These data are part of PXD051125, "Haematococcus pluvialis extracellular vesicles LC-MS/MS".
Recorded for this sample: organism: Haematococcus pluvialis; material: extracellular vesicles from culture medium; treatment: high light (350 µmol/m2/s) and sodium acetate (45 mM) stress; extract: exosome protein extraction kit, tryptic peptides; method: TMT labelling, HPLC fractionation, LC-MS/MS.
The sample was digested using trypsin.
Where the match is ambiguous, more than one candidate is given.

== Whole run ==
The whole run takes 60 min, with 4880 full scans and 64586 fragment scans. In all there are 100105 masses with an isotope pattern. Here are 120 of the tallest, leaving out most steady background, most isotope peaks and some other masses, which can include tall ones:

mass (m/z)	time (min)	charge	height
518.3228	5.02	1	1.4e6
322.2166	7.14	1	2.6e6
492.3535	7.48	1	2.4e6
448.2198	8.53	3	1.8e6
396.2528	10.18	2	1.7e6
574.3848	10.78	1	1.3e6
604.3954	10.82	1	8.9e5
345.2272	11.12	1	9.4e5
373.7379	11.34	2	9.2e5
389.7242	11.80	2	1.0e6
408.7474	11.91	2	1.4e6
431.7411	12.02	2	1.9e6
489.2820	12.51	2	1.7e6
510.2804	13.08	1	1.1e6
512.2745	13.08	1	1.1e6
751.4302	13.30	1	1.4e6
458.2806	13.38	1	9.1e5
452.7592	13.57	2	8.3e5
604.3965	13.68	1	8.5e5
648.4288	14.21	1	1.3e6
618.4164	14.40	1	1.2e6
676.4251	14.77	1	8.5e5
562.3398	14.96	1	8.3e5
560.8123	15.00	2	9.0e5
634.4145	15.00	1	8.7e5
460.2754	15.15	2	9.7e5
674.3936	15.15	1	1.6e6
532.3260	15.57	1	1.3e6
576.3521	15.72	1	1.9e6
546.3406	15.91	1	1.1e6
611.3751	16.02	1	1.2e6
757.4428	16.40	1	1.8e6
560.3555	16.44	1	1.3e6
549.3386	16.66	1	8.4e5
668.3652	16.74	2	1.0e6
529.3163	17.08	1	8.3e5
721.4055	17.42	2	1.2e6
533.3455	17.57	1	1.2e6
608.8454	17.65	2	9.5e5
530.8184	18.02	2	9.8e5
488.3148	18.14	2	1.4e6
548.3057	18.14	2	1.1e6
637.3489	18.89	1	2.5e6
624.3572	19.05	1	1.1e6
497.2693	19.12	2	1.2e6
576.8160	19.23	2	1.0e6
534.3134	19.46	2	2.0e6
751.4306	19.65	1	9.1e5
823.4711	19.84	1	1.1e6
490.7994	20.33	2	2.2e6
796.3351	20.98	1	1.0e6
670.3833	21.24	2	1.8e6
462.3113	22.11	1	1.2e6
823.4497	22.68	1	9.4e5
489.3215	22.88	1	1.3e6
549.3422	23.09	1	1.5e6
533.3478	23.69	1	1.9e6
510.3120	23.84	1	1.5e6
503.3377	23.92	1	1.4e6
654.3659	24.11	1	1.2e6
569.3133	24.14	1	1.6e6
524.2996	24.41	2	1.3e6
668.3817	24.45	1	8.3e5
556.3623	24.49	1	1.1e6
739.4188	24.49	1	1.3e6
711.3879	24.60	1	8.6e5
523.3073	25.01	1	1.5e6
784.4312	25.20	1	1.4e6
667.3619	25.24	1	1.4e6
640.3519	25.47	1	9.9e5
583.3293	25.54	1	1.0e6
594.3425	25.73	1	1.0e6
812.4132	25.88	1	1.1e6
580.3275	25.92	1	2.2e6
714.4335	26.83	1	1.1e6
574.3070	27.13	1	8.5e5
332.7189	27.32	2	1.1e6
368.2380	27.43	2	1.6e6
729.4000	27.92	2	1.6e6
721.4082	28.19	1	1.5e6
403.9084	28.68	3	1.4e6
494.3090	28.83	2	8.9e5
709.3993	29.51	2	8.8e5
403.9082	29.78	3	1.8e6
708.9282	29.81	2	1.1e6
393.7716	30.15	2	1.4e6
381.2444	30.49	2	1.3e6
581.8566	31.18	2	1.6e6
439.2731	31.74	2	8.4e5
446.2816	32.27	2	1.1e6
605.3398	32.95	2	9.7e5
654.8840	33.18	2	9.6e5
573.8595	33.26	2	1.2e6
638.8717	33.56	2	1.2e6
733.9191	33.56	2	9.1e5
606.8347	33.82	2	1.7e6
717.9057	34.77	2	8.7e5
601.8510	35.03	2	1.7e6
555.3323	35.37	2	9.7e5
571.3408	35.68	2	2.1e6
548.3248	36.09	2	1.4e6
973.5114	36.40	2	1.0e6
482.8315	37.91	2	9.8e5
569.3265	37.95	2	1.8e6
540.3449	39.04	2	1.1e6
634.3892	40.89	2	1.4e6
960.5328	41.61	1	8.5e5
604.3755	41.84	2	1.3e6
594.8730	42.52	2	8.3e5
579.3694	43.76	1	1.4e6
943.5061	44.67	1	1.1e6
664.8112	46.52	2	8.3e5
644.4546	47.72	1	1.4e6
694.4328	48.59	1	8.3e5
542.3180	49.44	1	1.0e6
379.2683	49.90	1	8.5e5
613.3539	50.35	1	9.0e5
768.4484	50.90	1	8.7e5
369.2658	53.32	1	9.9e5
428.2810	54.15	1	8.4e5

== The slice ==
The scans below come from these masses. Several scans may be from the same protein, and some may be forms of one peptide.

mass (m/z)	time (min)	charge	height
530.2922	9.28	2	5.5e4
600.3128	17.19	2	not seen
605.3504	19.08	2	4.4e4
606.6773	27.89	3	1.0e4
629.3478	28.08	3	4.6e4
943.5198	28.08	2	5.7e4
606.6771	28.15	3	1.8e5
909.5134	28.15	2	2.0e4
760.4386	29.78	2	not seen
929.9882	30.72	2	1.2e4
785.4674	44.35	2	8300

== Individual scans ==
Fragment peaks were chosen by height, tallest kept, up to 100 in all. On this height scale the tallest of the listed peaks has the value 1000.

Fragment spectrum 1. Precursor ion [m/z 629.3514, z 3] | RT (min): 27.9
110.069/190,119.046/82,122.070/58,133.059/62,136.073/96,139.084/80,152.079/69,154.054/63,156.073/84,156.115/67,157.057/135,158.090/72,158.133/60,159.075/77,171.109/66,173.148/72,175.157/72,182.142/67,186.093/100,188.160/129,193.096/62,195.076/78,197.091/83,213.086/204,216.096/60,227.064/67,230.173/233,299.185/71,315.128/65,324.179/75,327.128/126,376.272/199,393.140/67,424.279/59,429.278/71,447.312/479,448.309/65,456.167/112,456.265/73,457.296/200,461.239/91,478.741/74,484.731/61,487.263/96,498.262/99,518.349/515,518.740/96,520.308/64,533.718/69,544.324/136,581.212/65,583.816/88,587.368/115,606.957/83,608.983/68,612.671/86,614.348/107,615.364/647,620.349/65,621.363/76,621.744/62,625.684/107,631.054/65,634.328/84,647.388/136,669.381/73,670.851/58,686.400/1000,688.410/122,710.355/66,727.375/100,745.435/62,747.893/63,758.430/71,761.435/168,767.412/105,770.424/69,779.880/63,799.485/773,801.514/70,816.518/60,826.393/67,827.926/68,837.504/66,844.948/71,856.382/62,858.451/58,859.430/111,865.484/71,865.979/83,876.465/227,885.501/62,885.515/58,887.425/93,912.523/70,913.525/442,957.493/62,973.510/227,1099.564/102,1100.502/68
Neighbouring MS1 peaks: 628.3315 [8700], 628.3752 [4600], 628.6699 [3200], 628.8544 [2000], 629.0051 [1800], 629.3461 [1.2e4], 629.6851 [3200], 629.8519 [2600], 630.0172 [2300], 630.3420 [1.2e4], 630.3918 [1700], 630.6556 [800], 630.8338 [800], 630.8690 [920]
Fragment assignments: y1 376.272, y2 447.312, y3 518.349, y4 647.388, y5 761.435, y6 876.465, y7 973.510, y7²⁺ 487.263, b2 457.296, b3 544.324, b4 615.364, b5 686.400, b6 799.485, b7 913.525, y6-H2O 858.451, y6-NH3 859.430, y7-NH3²⁺ 478.741, b5-NH3 669.381, a4 587.368, SA internal 159.075, PD internal 213.086, NEA internal 315.128, NPD internal 327.128, PDNE internal 456.167
Plausible peptides:
1. (+229.16)-QVSAALNPDNEAAK(+229.16) [high]

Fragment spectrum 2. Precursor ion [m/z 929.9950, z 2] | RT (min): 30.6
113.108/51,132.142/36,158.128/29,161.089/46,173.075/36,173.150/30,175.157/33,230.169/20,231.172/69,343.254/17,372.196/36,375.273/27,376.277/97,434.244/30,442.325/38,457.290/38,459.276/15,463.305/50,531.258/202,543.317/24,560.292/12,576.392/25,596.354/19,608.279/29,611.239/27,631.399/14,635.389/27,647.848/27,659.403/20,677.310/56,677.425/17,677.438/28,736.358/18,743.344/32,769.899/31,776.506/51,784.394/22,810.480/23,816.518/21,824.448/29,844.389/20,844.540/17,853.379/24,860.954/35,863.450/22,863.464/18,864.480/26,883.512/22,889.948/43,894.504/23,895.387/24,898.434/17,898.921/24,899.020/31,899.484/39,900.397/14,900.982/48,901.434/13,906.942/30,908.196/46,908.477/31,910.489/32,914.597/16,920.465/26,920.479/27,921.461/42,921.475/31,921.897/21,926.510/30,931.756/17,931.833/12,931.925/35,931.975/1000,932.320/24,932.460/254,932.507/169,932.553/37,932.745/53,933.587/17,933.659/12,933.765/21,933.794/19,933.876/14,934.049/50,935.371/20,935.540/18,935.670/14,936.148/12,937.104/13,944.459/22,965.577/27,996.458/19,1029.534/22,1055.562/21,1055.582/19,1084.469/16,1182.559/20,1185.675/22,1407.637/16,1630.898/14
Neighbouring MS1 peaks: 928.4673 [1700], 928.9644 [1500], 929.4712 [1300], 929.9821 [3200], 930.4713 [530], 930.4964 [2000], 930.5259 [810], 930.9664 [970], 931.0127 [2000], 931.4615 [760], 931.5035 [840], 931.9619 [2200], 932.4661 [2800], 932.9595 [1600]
Fragment assignments: y1 376.277, y2 463.305, y3 576.392, y4 677.438, y5 776.506, b3 531.258, b7 895.387, b8 996.458, b10 1182.559, parent-NH3²⁺ 921.475, cleaved tag 230.169
Plausible peptides:
1. (+229.16)-GEDGSYGTSVTLSK(+229.16) [fairly high]

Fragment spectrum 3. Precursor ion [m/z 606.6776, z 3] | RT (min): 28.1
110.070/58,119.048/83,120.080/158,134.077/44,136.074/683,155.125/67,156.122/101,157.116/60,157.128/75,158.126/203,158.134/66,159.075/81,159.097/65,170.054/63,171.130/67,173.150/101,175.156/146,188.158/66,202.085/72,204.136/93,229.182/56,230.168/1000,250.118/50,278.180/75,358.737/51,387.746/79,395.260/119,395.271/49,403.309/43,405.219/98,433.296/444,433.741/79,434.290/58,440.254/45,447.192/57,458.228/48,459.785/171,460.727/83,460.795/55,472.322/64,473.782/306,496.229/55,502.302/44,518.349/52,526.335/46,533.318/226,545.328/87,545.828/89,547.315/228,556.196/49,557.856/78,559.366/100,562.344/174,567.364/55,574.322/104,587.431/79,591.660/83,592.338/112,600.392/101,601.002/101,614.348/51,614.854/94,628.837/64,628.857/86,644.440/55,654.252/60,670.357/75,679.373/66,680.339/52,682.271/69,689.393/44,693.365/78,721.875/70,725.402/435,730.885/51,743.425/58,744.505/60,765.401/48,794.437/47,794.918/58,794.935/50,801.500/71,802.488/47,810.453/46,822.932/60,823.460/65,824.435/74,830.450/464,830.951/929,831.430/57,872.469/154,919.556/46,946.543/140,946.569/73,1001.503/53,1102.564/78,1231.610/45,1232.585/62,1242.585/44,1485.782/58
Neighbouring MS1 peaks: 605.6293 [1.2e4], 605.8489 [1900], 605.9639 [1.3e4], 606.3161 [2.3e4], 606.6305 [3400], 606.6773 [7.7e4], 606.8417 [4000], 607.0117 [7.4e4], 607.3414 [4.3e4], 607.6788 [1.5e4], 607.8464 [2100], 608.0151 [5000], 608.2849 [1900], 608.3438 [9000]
Fragment assignments: y2 433.296, y3 562.344, y4 725.402, y5 872.469, y6 1001.503, y7 1102.564, y8 1231.610, b1 587.431, b2²⁺ 358.737, b4 946.569, b4²⁺ 473.782, b5²⁺ 547.315, b6²⁺ 628.857, b7²⁺ 693.365, b8²⁺ 721.875, parent-NH3³⁺ 601.002, immonium F 120.080, immonium Y 136.074, cleaved tag 230.168
Plausible peptides:
1. (+229.16)-K(+229.16)ETEFYEGK(+229.16) [high]

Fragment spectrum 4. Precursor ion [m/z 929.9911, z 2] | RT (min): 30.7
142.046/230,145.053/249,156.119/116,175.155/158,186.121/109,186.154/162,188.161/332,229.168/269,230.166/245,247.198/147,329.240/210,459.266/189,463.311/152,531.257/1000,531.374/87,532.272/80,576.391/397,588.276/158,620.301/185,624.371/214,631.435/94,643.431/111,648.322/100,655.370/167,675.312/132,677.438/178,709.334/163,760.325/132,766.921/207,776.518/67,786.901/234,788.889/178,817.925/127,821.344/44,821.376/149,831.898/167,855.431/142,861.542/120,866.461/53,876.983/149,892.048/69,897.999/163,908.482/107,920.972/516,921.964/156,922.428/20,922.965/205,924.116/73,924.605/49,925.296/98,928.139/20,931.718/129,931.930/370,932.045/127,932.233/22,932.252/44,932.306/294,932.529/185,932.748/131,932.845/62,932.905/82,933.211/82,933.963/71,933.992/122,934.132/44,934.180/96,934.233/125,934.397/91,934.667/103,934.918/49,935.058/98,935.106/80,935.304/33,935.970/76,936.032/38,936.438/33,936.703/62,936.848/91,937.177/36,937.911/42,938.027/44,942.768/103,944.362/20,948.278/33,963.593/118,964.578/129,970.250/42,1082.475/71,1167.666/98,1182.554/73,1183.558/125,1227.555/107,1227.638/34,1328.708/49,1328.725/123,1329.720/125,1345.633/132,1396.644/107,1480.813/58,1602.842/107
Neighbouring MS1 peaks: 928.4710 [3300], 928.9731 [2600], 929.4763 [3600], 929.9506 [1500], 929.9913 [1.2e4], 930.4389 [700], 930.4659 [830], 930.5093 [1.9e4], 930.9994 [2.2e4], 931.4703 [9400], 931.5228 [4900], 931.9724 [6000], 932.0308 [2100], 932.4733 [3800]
Same precursor as scan 2 and at about the same time. Shared peaks include that scan's b3, b10, y2, y3, y4 and y5.
Fragment assignments: y2 463.311, y3 576.391, y4 677.438, y5 776.518, y7 964.578, y11 1328.725, y13²⁺ 786.901, b3 531.257, b4 588.276, b5 675.312, b10 1182.554, y9-NH3 1167.666, parent-H2O²⁺ 920.972, y11 iso1 1329.720
Plausible peptides:
1. (+229.16)-GEDGSYGTSVTLSK(+229.16) [high]

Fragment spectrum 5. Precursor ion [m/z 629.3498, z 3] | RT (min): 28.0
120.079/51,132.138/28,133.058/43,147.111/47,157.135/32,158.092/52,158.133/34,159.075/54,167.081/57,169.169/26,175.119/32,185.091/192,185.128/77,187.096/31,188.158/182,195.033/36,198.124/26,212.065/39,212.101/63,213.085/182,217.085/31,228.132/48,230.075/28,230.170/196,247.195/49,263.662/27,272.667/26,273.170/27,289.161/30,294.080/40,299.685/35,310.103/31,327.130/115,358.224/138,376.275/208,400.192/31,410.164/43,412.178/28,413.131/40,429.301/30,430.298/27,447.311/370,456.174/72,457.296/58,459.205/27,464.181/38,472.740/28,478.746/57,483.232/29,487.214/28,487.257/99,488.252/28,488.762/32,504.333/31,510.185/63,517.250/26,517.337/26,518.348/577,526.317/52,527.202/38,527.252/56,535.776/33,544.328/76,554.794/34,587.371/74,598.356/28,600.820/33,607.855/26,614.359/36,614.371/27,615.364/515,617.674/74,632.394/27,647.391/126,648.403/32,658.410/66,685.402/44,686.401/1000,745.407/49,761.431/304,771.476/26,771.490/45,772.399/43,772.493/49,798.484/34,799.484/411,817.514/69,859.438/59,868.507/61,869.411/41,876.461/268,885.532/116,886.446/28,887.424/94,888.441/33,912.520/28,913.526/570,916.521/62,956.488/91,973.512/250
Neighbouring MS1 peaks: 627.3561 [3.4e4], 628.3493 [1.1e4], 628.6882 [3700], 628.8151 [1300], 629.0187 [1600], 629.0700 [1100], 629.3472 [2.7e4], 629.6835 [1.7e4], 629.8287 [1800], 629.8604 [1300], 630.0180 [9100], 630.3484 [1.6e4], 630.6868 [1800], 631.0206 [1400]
Same precursor as scan 1 and at about the same time. The peaks in common include scan 1's y1, y2, y3, y4, y5, y6, y7 and y7²⁺.
Fragment assignments: y1 376.275, y2 447.311, y3 518.348, y4 647.391, y5 761.431, y6 876.461, y7 973.512, y7²⁺ 487.257, y9²⁺ 600.820, b1 358.224, b2 457.296, b3 544.328, b4 615.364, b5 686.401, b6 799.484, b7 913.526, y6-NH3 859.438, y7-NH3 956.488, y7-NH3²⁺ 478.746, b3-H2O 526.317, a2 429.301, a4 587.371, a5 658.410, a6 771.490, a7 885.532, SA internal 159.075, PD-CO internal 185.091, AL internal 185.128, NP internal 212.101, PD internal 213.085, LN internal 228.132, DN internal 230.075, NPD internal 327.130, PDNE internal 456.174, cleaved tag 230.170
Plausible peptides:
1. (+229.16)-QVSAALNPDNEAAK(+229.16) [high]

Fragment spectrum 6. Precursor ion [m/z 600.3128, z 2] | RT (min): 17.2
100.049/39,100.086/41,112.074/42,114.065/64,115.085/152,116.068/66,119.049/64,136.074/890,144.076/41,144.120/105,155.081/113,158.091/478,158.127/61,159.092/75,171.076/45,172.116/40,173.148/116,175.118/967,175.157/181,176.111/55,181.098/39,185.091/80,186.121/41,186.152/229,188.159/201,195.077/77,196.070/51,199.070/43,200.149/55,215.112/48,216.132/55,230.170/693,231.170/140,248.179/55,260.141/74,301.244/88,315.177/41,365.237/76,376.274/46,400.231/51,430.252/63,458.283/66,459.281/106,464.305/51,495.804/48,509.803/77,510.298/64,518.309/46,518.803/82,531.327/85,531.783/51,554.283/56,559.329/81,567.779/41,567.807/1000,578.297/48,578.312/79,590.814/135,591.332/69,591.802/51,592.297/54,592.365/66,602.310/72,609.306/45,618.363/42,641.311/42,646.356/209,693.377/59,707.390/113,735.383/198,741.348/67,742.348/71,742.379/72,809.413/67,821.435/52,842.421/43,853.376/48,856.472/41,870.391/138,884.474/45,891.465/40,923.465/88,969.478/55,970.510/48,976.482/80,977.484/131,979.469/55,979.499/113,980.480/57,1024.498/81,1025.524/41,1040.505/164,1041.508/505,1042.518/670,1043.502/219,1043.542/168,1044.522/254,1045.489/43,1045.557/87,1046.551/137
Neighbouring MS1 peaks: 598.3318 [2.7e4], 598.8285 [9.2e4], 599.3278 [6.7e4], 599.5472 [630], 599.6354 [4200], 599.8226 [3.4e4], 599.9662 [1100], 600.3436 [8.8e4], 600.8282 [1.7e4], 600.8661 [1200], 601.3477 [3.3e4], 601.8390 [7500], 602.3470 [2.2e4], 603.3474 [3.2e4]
Fragment assignments: y1 175.118, y6 741.348, y7 870.391, b2 458.283, b3 559.329, b4 646.356, b5 809.413, b6 923.465, b7 1024.498, y1-NH3 158.091, y7-NH3 853.376, a1 301.244, a3 531.327, a4 618.363, parent-H2O²⁺ 590.814, immonium Y 136.074, cleaved tag 230.170, cleaved tag iso1 231.170, y6 iso1 742.348
Plausible peptides:
1. (+229.16)-VETSYNTR isolated at M+1 [fairly high]

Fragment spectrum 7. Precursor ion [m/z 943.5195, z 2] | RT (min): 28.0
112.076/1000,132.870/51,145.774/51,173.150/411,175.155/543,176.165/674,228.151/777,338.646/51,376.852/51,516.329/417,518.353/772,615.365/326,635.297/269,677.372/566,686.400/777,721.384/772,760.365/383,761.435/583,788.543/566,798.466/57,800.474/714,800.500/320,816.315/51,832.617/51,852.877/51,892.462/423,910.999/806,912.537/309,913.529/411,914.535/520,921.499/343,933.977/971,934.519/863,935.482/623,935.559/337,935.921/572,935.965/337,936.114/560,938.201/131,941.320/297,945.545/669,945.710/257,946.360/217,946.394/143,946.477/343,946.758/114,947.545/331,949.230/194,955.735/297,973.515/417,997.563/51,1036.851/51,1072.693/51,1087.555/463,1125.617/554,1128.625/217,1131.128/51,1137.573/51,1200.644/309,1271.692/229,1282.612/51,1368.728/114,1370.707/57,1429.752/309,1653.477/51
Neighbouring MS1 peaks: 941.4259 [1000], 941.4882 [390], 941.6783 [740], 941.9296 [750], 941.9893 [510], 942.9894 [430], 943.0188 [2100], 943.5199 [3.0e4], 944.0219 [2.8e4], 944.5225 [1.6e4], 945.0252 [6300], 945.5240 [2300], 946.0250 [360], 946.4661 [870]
The same neutral mass as scan 5, at another charge and at about the same time. Shared peaks include scan 5's b4, b5, b7, y3, y5 and y7.
Fragment assignments: y3 518.353, y5 761.435, y7 973.515, y8 1087.555, y9 1200.644, y10 1271.692, y12 1429.752, b4 615.365, b5 686.400, b7 913.529, b9 1125.617, a3 516.329, parent-H2O²⁺ 934.519
Plausible peptides:
1. (+229.16)-QVSAALNPDNEAAK(+229.16) [high]

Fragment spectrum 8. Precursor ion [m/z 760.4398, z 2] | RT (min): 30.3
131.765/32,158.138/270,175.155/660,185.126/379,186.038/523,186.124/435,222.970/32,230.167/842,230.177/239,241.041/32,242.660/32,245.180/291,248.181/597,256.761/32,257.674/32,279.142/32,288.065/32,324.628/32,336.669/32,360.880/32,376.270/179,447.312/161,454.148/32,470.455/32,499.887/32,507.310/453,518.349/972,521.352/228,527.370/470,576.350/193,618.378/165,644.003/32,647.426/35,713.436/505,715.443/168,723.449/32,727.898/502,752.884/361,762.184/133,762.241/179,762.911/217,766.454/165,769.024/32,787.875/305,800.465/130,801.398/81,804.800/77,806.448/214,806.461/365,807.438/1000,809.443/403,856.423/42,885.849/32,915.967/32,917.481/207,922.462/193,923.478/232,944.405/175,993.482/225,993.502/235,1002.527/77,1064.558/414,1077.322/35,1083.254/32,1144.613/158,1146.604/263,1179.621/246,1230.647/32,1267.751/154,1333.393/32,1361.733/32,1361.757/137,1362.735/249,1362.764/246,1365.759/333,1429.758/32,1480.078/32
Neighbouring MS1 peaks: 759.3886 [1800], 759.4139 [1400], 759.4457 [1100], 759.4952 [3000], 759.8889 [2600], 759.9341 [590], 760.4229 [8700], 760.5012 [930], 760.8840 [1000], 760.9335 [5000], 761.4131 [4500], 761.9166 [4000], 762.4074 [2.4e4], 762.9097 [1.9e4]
Fragment assignments: y1 376.270, y2 447.312, y3 518.349, y6 807.438, y7 922.462, y8 993.502, b3 527.370, b5 713.436, b6 800.465, b8 1002.527, b10 1144.613, cleaved tag 230.167
Plausible peptides:
1. (+229.16)-ILAADSSDAAK(+229.16) [high]

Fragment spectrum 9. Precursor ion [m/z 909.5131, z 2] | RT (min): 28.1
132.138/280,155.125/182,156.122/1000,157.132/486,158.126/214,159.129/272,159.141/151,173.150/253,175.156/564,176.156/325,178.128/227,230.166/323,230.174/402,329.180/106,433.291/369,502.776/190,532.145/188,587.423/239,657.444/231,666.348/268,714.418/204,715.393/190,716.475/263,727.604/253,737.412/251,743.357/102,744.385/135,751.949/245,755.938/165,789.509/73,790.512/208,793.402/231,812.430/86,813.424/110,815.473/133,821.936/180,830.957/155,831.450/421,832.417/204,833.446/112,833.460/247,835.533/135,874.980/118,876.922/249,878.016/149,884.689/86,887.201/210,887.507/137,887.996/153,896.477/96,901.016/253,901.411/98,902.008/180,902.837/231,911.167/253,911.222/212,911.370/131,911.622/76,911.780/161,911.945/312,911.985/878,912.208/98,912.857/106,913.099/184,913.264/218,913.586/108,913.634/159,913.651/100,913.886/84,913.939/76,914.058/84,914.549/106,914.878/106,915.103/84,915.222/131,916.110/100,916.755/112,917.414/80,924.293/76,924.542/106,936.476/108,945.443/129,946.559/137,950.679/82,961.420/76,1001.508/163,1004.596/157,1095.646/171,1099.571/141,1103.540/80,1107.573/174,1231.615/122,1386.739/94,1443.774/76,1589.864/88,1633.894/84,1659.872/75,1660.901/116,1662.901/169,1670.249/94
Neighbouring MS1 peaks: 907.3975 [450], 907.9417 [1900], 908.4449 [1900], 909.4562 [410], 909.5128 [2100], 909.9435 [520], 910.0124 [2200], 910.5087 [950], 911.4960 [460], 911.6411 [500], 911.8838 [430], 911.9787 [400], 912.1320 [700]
The same neutral mass as scan 3, at another charge and at about the same time. The peaks in common include that scan's b1, b4, y2, y6 and y8.
Fragment assignments: y2 433.291, y6 1001.508, y8 1231.615, b1 587.423, b2 716.475, b4 946.559, a3 789.509, parent-NH3²⁺ 901.016
Plausible peptides:
1. (+229.16)-K(+229.16)ETEFYEGK(+229.16) [fairly high]

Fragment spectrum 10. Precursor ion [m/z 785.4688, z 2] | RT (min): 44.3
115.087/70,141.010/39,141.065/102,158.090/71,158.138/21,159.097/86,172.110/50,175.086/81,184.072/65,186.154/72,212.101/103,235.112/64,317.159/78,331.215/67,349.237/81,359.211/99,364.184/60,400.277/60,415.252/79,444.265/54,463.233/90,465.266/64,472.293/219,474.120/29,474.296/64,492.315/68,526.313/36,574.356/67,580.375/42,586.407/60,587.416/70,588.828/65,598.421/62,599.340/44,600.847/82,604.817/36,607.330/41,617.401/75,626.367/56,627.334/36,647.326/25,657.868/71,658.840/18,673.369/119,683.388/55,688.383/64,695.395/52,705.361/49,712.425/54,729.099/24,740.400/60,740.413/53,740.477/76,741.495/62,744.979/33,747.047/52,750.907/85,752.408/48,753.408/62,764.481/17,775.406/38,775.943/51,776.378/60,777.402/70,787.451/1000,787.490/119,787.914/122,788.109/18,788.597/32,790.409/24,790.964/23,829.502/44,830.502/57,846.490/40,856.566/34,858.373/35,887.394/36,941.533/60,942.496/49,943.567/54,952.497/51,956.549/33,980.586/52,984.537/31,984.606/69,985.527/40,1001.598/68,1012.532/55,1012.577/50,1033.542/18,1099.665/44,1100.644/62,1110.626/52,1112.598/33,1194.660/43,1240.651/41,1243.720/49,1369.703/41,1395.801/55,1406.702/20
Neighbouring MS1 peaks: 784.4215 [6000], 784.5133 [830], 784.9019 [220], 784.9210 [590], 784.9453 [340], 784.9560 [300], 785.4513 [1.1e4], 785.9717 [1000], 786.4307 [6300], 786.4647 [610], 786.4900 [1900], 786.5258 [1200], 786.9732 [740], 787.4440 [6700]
Fragment assignments: y3 586.407, y8 1001.598, b1 359.211, b2 472.293, b4 626.367, b5 683.388, b6 740.413, b8 984.537, b10 1194.660, a1 331.215
Plausible peptides:
1. (+229.16)-ELPGGGPFPLK(+229.16) [fairly high]

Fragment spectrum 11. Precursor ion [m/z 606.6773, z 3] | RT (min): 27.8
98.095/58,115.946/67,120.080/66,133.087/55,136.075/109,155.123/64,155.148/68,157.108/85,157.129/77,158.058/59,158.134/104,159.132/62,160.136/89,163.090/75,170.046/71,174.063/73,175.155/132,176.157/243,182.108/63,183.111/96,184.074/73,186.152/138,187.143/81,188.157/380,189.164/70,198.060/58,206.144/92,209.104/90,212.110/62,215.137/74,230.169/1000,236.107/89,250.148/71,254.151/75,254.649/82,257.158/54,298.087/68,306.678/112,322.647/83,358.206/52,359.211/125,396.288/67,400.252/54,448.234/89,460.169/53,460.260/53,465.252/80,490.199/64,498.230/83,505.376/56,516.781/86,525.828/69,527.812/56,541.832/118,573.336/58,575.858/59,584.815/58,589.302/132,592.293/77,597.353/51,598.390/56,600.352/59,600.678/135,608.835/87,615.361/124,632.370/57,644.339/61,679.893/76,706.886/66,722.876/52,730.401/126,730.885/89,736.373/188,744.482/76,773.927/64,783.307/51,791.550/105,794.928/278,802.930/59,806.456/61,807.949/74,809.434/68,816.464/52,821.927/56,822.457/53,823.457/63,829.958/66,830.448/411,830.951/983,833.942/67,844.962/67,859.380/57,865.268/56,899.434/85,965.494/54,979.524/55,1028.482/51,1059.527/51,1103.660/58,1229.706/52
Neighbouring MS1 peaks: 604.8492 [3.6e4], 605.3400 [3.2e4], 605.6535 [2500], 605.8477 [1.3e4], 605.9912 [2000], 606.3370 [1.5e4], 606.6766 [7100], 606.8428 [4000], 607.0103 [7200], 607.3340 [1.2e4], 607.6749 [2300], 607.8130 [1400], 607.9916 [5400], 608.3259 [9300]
Fragment assignments: y5²⁺ 541.832, y6 1229.706, y6²⁺ 615.361, y7²⁺ 679.893, y8²⁺ 730.401, b1 359.211, b2 460.260, b3 589.302, b4 736.373, b5 899.434, b6 1028.482, parent-H2O³⁺ 600.678, immonium F 120.080, immonium Y 136.075, cleaved tag 230.169
Plausible peptides:
1. (+229.16)-ETEFYEGK(+229.16)K(+229.16) [fairly high]

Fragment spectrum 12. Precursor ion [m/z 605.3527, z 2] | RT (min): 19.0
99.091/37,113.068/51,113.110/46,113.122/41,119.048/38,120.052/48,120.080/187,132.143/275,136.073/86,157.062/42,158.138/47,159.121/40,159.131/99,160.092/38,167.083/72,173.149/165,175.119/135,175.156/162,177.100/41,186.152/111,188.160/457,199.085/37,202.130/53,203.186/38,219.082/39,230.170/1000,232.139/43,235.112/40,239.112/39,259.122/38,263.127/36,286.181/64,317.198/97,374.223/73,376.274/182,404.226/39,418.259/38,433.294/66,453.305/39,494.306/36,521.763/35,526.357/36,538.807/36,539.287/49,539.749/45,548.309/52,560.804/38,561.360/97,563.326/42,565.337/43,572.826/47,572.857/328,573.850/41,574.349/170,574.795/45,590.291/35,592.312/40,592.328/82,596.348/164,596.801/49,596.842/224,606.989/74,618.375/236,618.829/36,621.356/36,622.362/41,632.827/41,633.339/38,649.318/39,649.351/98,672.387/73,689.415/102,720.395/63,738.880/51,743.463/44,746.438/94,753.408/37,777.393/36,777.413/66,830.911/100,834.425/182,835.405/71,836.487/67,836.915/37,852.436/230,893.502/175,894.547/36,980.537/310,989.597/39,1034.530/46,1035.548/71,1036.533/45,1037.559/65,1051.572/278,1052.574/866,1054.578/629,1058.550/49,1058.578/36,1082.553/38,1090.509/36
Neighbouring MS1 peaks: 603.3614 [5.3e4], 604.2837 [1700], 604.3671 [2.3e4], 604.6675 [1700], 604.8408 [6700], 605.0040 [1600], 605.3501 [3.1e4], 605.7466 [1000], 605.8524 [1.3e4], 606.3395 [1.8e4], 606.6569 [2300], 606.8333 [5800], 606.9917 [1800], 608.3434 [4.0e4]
Fragment assignments: y1 376.274, y2 433.294, y3 561.360, y4 689.415, y5 836.487, y6 893.502, b1 317.198, b2 374.223, b4 649.351, b5 777.413, b6 834.425, y4-NH3 672.387, a4 621.356, parent-H2O²⁺ 596.348, parent-NH3²⁺ 596.842, immonium F 120.080, cleaved tag 230.170
Plausible peptides:
1. (+229.16)-SGFQQGK(+229.16) [high]

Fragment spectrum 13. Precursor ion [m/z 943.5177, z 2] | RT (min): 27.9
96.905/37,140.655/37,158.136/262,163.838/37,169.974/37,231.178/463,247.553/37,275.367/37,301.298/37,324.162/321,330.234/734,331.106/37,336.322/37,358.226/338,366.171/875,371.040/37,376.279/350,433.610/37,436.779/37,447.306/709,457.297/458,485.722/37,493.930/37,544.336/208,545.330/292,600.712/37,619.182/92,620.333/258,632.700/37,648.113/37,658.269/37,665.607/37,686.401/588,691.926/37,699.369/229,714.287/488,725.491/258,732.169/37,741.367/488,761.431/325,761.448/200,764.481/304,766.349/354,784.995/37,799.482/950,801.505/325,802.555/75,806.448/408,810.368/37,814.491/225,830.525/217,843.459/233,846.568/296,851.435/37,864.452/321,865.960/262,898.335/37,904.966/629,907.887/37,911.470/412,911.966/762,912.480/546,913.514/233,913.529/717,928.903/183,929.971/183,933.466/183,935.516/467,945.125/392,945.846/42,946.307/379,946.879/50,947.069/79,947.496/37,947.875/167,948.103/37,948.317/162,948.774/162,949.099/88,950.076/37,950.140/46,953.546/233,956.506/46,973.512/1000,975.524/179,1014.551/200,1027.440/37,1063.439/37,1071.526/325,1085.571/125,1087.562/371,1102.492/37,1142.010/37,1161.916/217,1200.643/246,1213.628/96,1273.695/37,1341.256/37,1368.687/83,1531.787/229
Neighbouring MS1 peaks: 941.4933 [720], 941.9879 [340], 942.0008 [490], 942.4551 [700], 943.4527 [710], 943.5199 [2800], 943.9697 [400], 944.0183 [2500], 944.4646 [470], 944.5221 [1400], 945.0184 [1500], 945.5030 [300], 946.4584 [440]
The same precursor as scan 7 and at about the same time. The peaks in common include that scan's b5, b7, y5, y7, y8 and y9.
Fragment assignments: y1 376.279, y2 447.306, y5 761.431, y7 973.512, y8 1087.562, y9 1200.643, b1 358.226, b2 457.297, b3 544.336, b5 686.401, b6 799.482, b7 913.529, b11 1368.687, y7-NH3 956.506, a1 330.234
Plausible peptides:
1. (+229.16)-QVSAALNPDNEAAK(+229.16) [high]

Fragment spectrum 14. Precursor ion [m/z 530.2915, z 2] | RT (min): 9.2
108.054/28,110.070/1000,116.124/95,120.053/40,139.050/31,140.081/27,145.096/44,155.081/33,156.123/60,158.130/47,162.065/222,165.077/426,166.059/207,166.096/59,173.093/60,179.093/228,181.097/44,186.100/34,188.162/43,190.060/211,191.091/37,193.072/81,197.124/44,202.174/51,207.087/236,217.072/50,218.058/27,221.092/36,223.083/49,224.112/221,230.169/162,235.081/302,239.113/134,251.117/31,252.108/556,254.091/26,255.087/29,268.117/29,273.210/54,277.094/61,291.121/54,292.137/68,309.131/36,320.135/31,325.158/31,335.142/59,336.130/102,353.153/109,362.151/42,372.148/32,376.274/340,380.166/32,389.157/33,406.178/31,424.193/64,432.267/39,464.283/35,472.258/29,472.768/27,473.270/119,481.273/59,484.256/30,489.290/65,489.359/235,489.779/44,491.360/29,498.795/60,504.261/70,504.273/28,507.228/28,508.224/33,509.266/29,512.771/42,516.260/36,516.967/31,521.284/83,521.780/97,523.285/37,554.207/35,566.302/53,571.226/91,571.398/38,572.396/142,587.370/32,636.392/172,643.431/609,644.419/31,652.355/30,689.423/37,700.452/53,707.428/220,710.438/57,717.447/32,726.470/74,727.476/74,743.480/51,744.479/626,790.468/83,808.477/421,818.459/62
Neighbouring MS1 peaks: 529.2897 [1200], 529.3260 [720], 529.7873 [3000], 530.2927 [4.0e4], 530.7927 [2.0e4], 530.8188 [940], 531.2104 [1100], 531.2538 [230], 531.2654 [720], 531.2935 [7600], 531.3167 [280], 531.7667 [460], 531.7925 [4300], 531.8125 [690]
Fragment assignments: y1 376.274, y2 489.359, y3 636.392, y4 707.428, y5 808.477, y6²⁺ 473.270, b2 252.108, b3 353.153, b4 424.193, b5 571.226, y3-CH4SO 572.396, y4-CH4SO 643.431, y4-H2O 689.423, y5-CH4SO 744.479, y5-H2O 790.468, b2-NH3 235.081, b3-H2O 335.142, b3-NH3 336.130, b4-H2O 406.178, b5-CH4SO 507.228, a2 224.112, a3 325.158, parent-H2O²⁺ 521.284, parent-NH3²⁺ 521.780, TA-CO internal 145.096, TA-H2O internal 155.081, TA internal 173.093, HT internal 239.113, immonium H 110.070, cleaved tag 230.169
Plausible peptides:
1. NHTAM(+15.99)IK(+229.16) [high]

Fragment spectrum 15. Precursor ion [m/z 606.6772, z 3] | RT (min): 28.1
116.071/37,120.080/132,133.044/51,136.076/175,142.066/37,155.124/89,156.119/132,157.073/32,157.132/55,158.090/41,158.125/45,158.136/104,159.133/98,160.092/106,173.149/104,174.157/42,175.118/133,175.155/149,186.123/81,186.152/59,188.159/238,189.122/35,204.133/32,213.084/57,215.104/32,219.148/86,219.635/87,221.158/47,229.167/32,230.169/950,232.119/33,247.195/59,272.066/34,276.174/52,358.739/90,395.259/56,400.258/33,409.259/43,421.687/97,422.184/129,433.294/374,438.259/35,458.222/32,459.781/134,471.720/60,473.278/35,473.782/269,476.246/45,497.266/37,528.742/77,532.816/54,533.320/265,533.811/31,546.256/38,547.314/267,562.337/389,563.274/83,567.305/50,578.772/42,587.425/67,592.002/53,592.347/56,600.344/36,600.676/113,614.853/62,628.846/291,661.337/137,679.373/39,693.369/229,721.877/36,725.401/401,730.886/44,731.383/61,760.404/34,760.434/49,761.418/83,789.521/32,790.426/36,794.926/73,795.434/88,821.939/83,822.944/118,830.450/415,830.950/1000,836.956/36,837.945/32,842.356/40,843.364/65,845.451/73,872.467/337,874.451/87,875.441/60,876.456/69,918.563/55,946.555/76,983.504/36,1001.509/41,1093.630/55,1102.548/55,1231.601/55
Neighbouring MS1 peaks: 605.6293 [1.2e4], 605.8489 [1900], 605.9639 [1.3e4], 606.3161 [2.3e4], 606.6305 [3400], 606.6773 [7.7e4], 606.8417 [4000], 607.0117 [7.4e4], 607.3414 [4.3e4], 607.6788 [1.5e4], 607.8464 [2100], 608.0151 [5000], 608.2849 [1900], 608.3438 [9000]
The same precursor as scan 3 and at about the same time. Shared peaks include that scan's b8²⁺, y2, y3, y4, y5, y6, y7 and y8.
Fragment assignments: y2 433.294, y3 562.337, y4 725.401, y5 872.467, y6 1001.509, y7 1102.548, y8 1231.601, b1 587.425, b2²⁺ 358.739, b3²⁺ 409.259, b4 946.555, b4²⁺ 473.782, b5 1093.630, b5²⁺ 547.314, b6²⁺ 628.846, b7²⁺ 693.369, b8²⁺ 721.877, y6-H2O 983.504, b3-H2O²⁺ 400.258, a3 789.521, a4 918.563, parent-H2O³⁺ 600.676, immonium F 120.080, immonium Y 136.076, cleaved tag 230.169
Plausible peptides:
1. (+229.16)-K(+229.16)ETEFYEGK(+229.16) [high]

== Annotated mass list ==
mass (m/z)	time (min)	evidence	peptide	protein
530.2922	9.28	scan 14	NHTAM(+15.99)IK(+229.16)	Component of cytosolic 80S ribosome and 60S large subunit (A0A699ZEQ7)
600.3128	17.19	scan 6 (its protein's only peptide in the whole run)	(+229.16)-VETSYNTR isolated at M+1	Nitrate reductase [NADH] (A0A699ZBF8) (rests on one peptide)
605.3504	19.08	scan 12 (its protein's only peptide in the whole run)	(+229.16)-SGFQQGK(+229.16)	2,3-diketo-5-methylthio-1-phosphopentane phosphatase (A0A699ZW86) (rests on one peptide)
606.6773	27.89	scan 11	(+229.16)-ETEFYEGK(+229.16)K(+229.16)	Component of cytosolic 80S ribosome and 60S large subunit (A0A699ZEQ7)
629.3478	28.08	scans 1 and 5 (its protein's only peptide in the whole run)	(+229.16)-QVSAALNPDNEAAK(+229.16)	Uncharacterized protein (A0A699YW86) (rests on one peptide)
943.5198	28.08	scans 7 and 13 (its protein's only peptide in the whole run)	(+229.16)-QVSAALNPDNEAAK(+229.16)	Uncharacterized protein (A0A699YW86) (rests on one peptide)
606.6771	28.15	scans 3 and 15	(+229.16)-K(+229.16)ETEFYEGK(+229.16)	Component of cytosolic 80S ribosome and 60S large subunit (A0A699ZEQ7)
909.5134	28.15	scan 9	(+229.16)-K(+229.16)ETEFYEGK(+229.16)	Component of cytosolic 80S ribosome and 60S large subunit (A0A699ZEQ7)
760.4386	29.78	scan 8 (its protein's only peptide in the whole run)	(+229.16)-ILAADSSDAAK(+229.16)	Uncharacterized protein (A0A6A0A8T2) (rests on one peptide)
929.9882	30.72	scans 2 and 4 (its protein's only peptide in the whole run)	(+229.16)-GEDGSYGTSVTLSK(+229.16)	Nitrate reductase [NADH] (A0A699ZBF8) (rests on one peptide)
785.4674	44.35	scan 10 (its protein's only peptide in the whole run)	(+229.16)-ELPGGGPFPLK(+229.16)	Uncharacterized protein (A0A699ZPJ8) (rests on one peptide)

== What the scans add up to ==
- Scans 2, 4 and 6: 2 peptides of Nitrate reductase [NADH] (HaLaN_08567, A0A699ZBF8, Haematococcus lacustris). These scans cover residues 185-198 and 645-652 of its 890 residues.
- Scans 3, 9, 11, 14 and 15: 3 peptides of Component of cytosolic 80S ribosome and 60S large subunit (HaLaN_14324, A0A699ZEQ7, Haematococcus lacustris). These scans cover residues 26-32 and 40-49 of its 149 residues.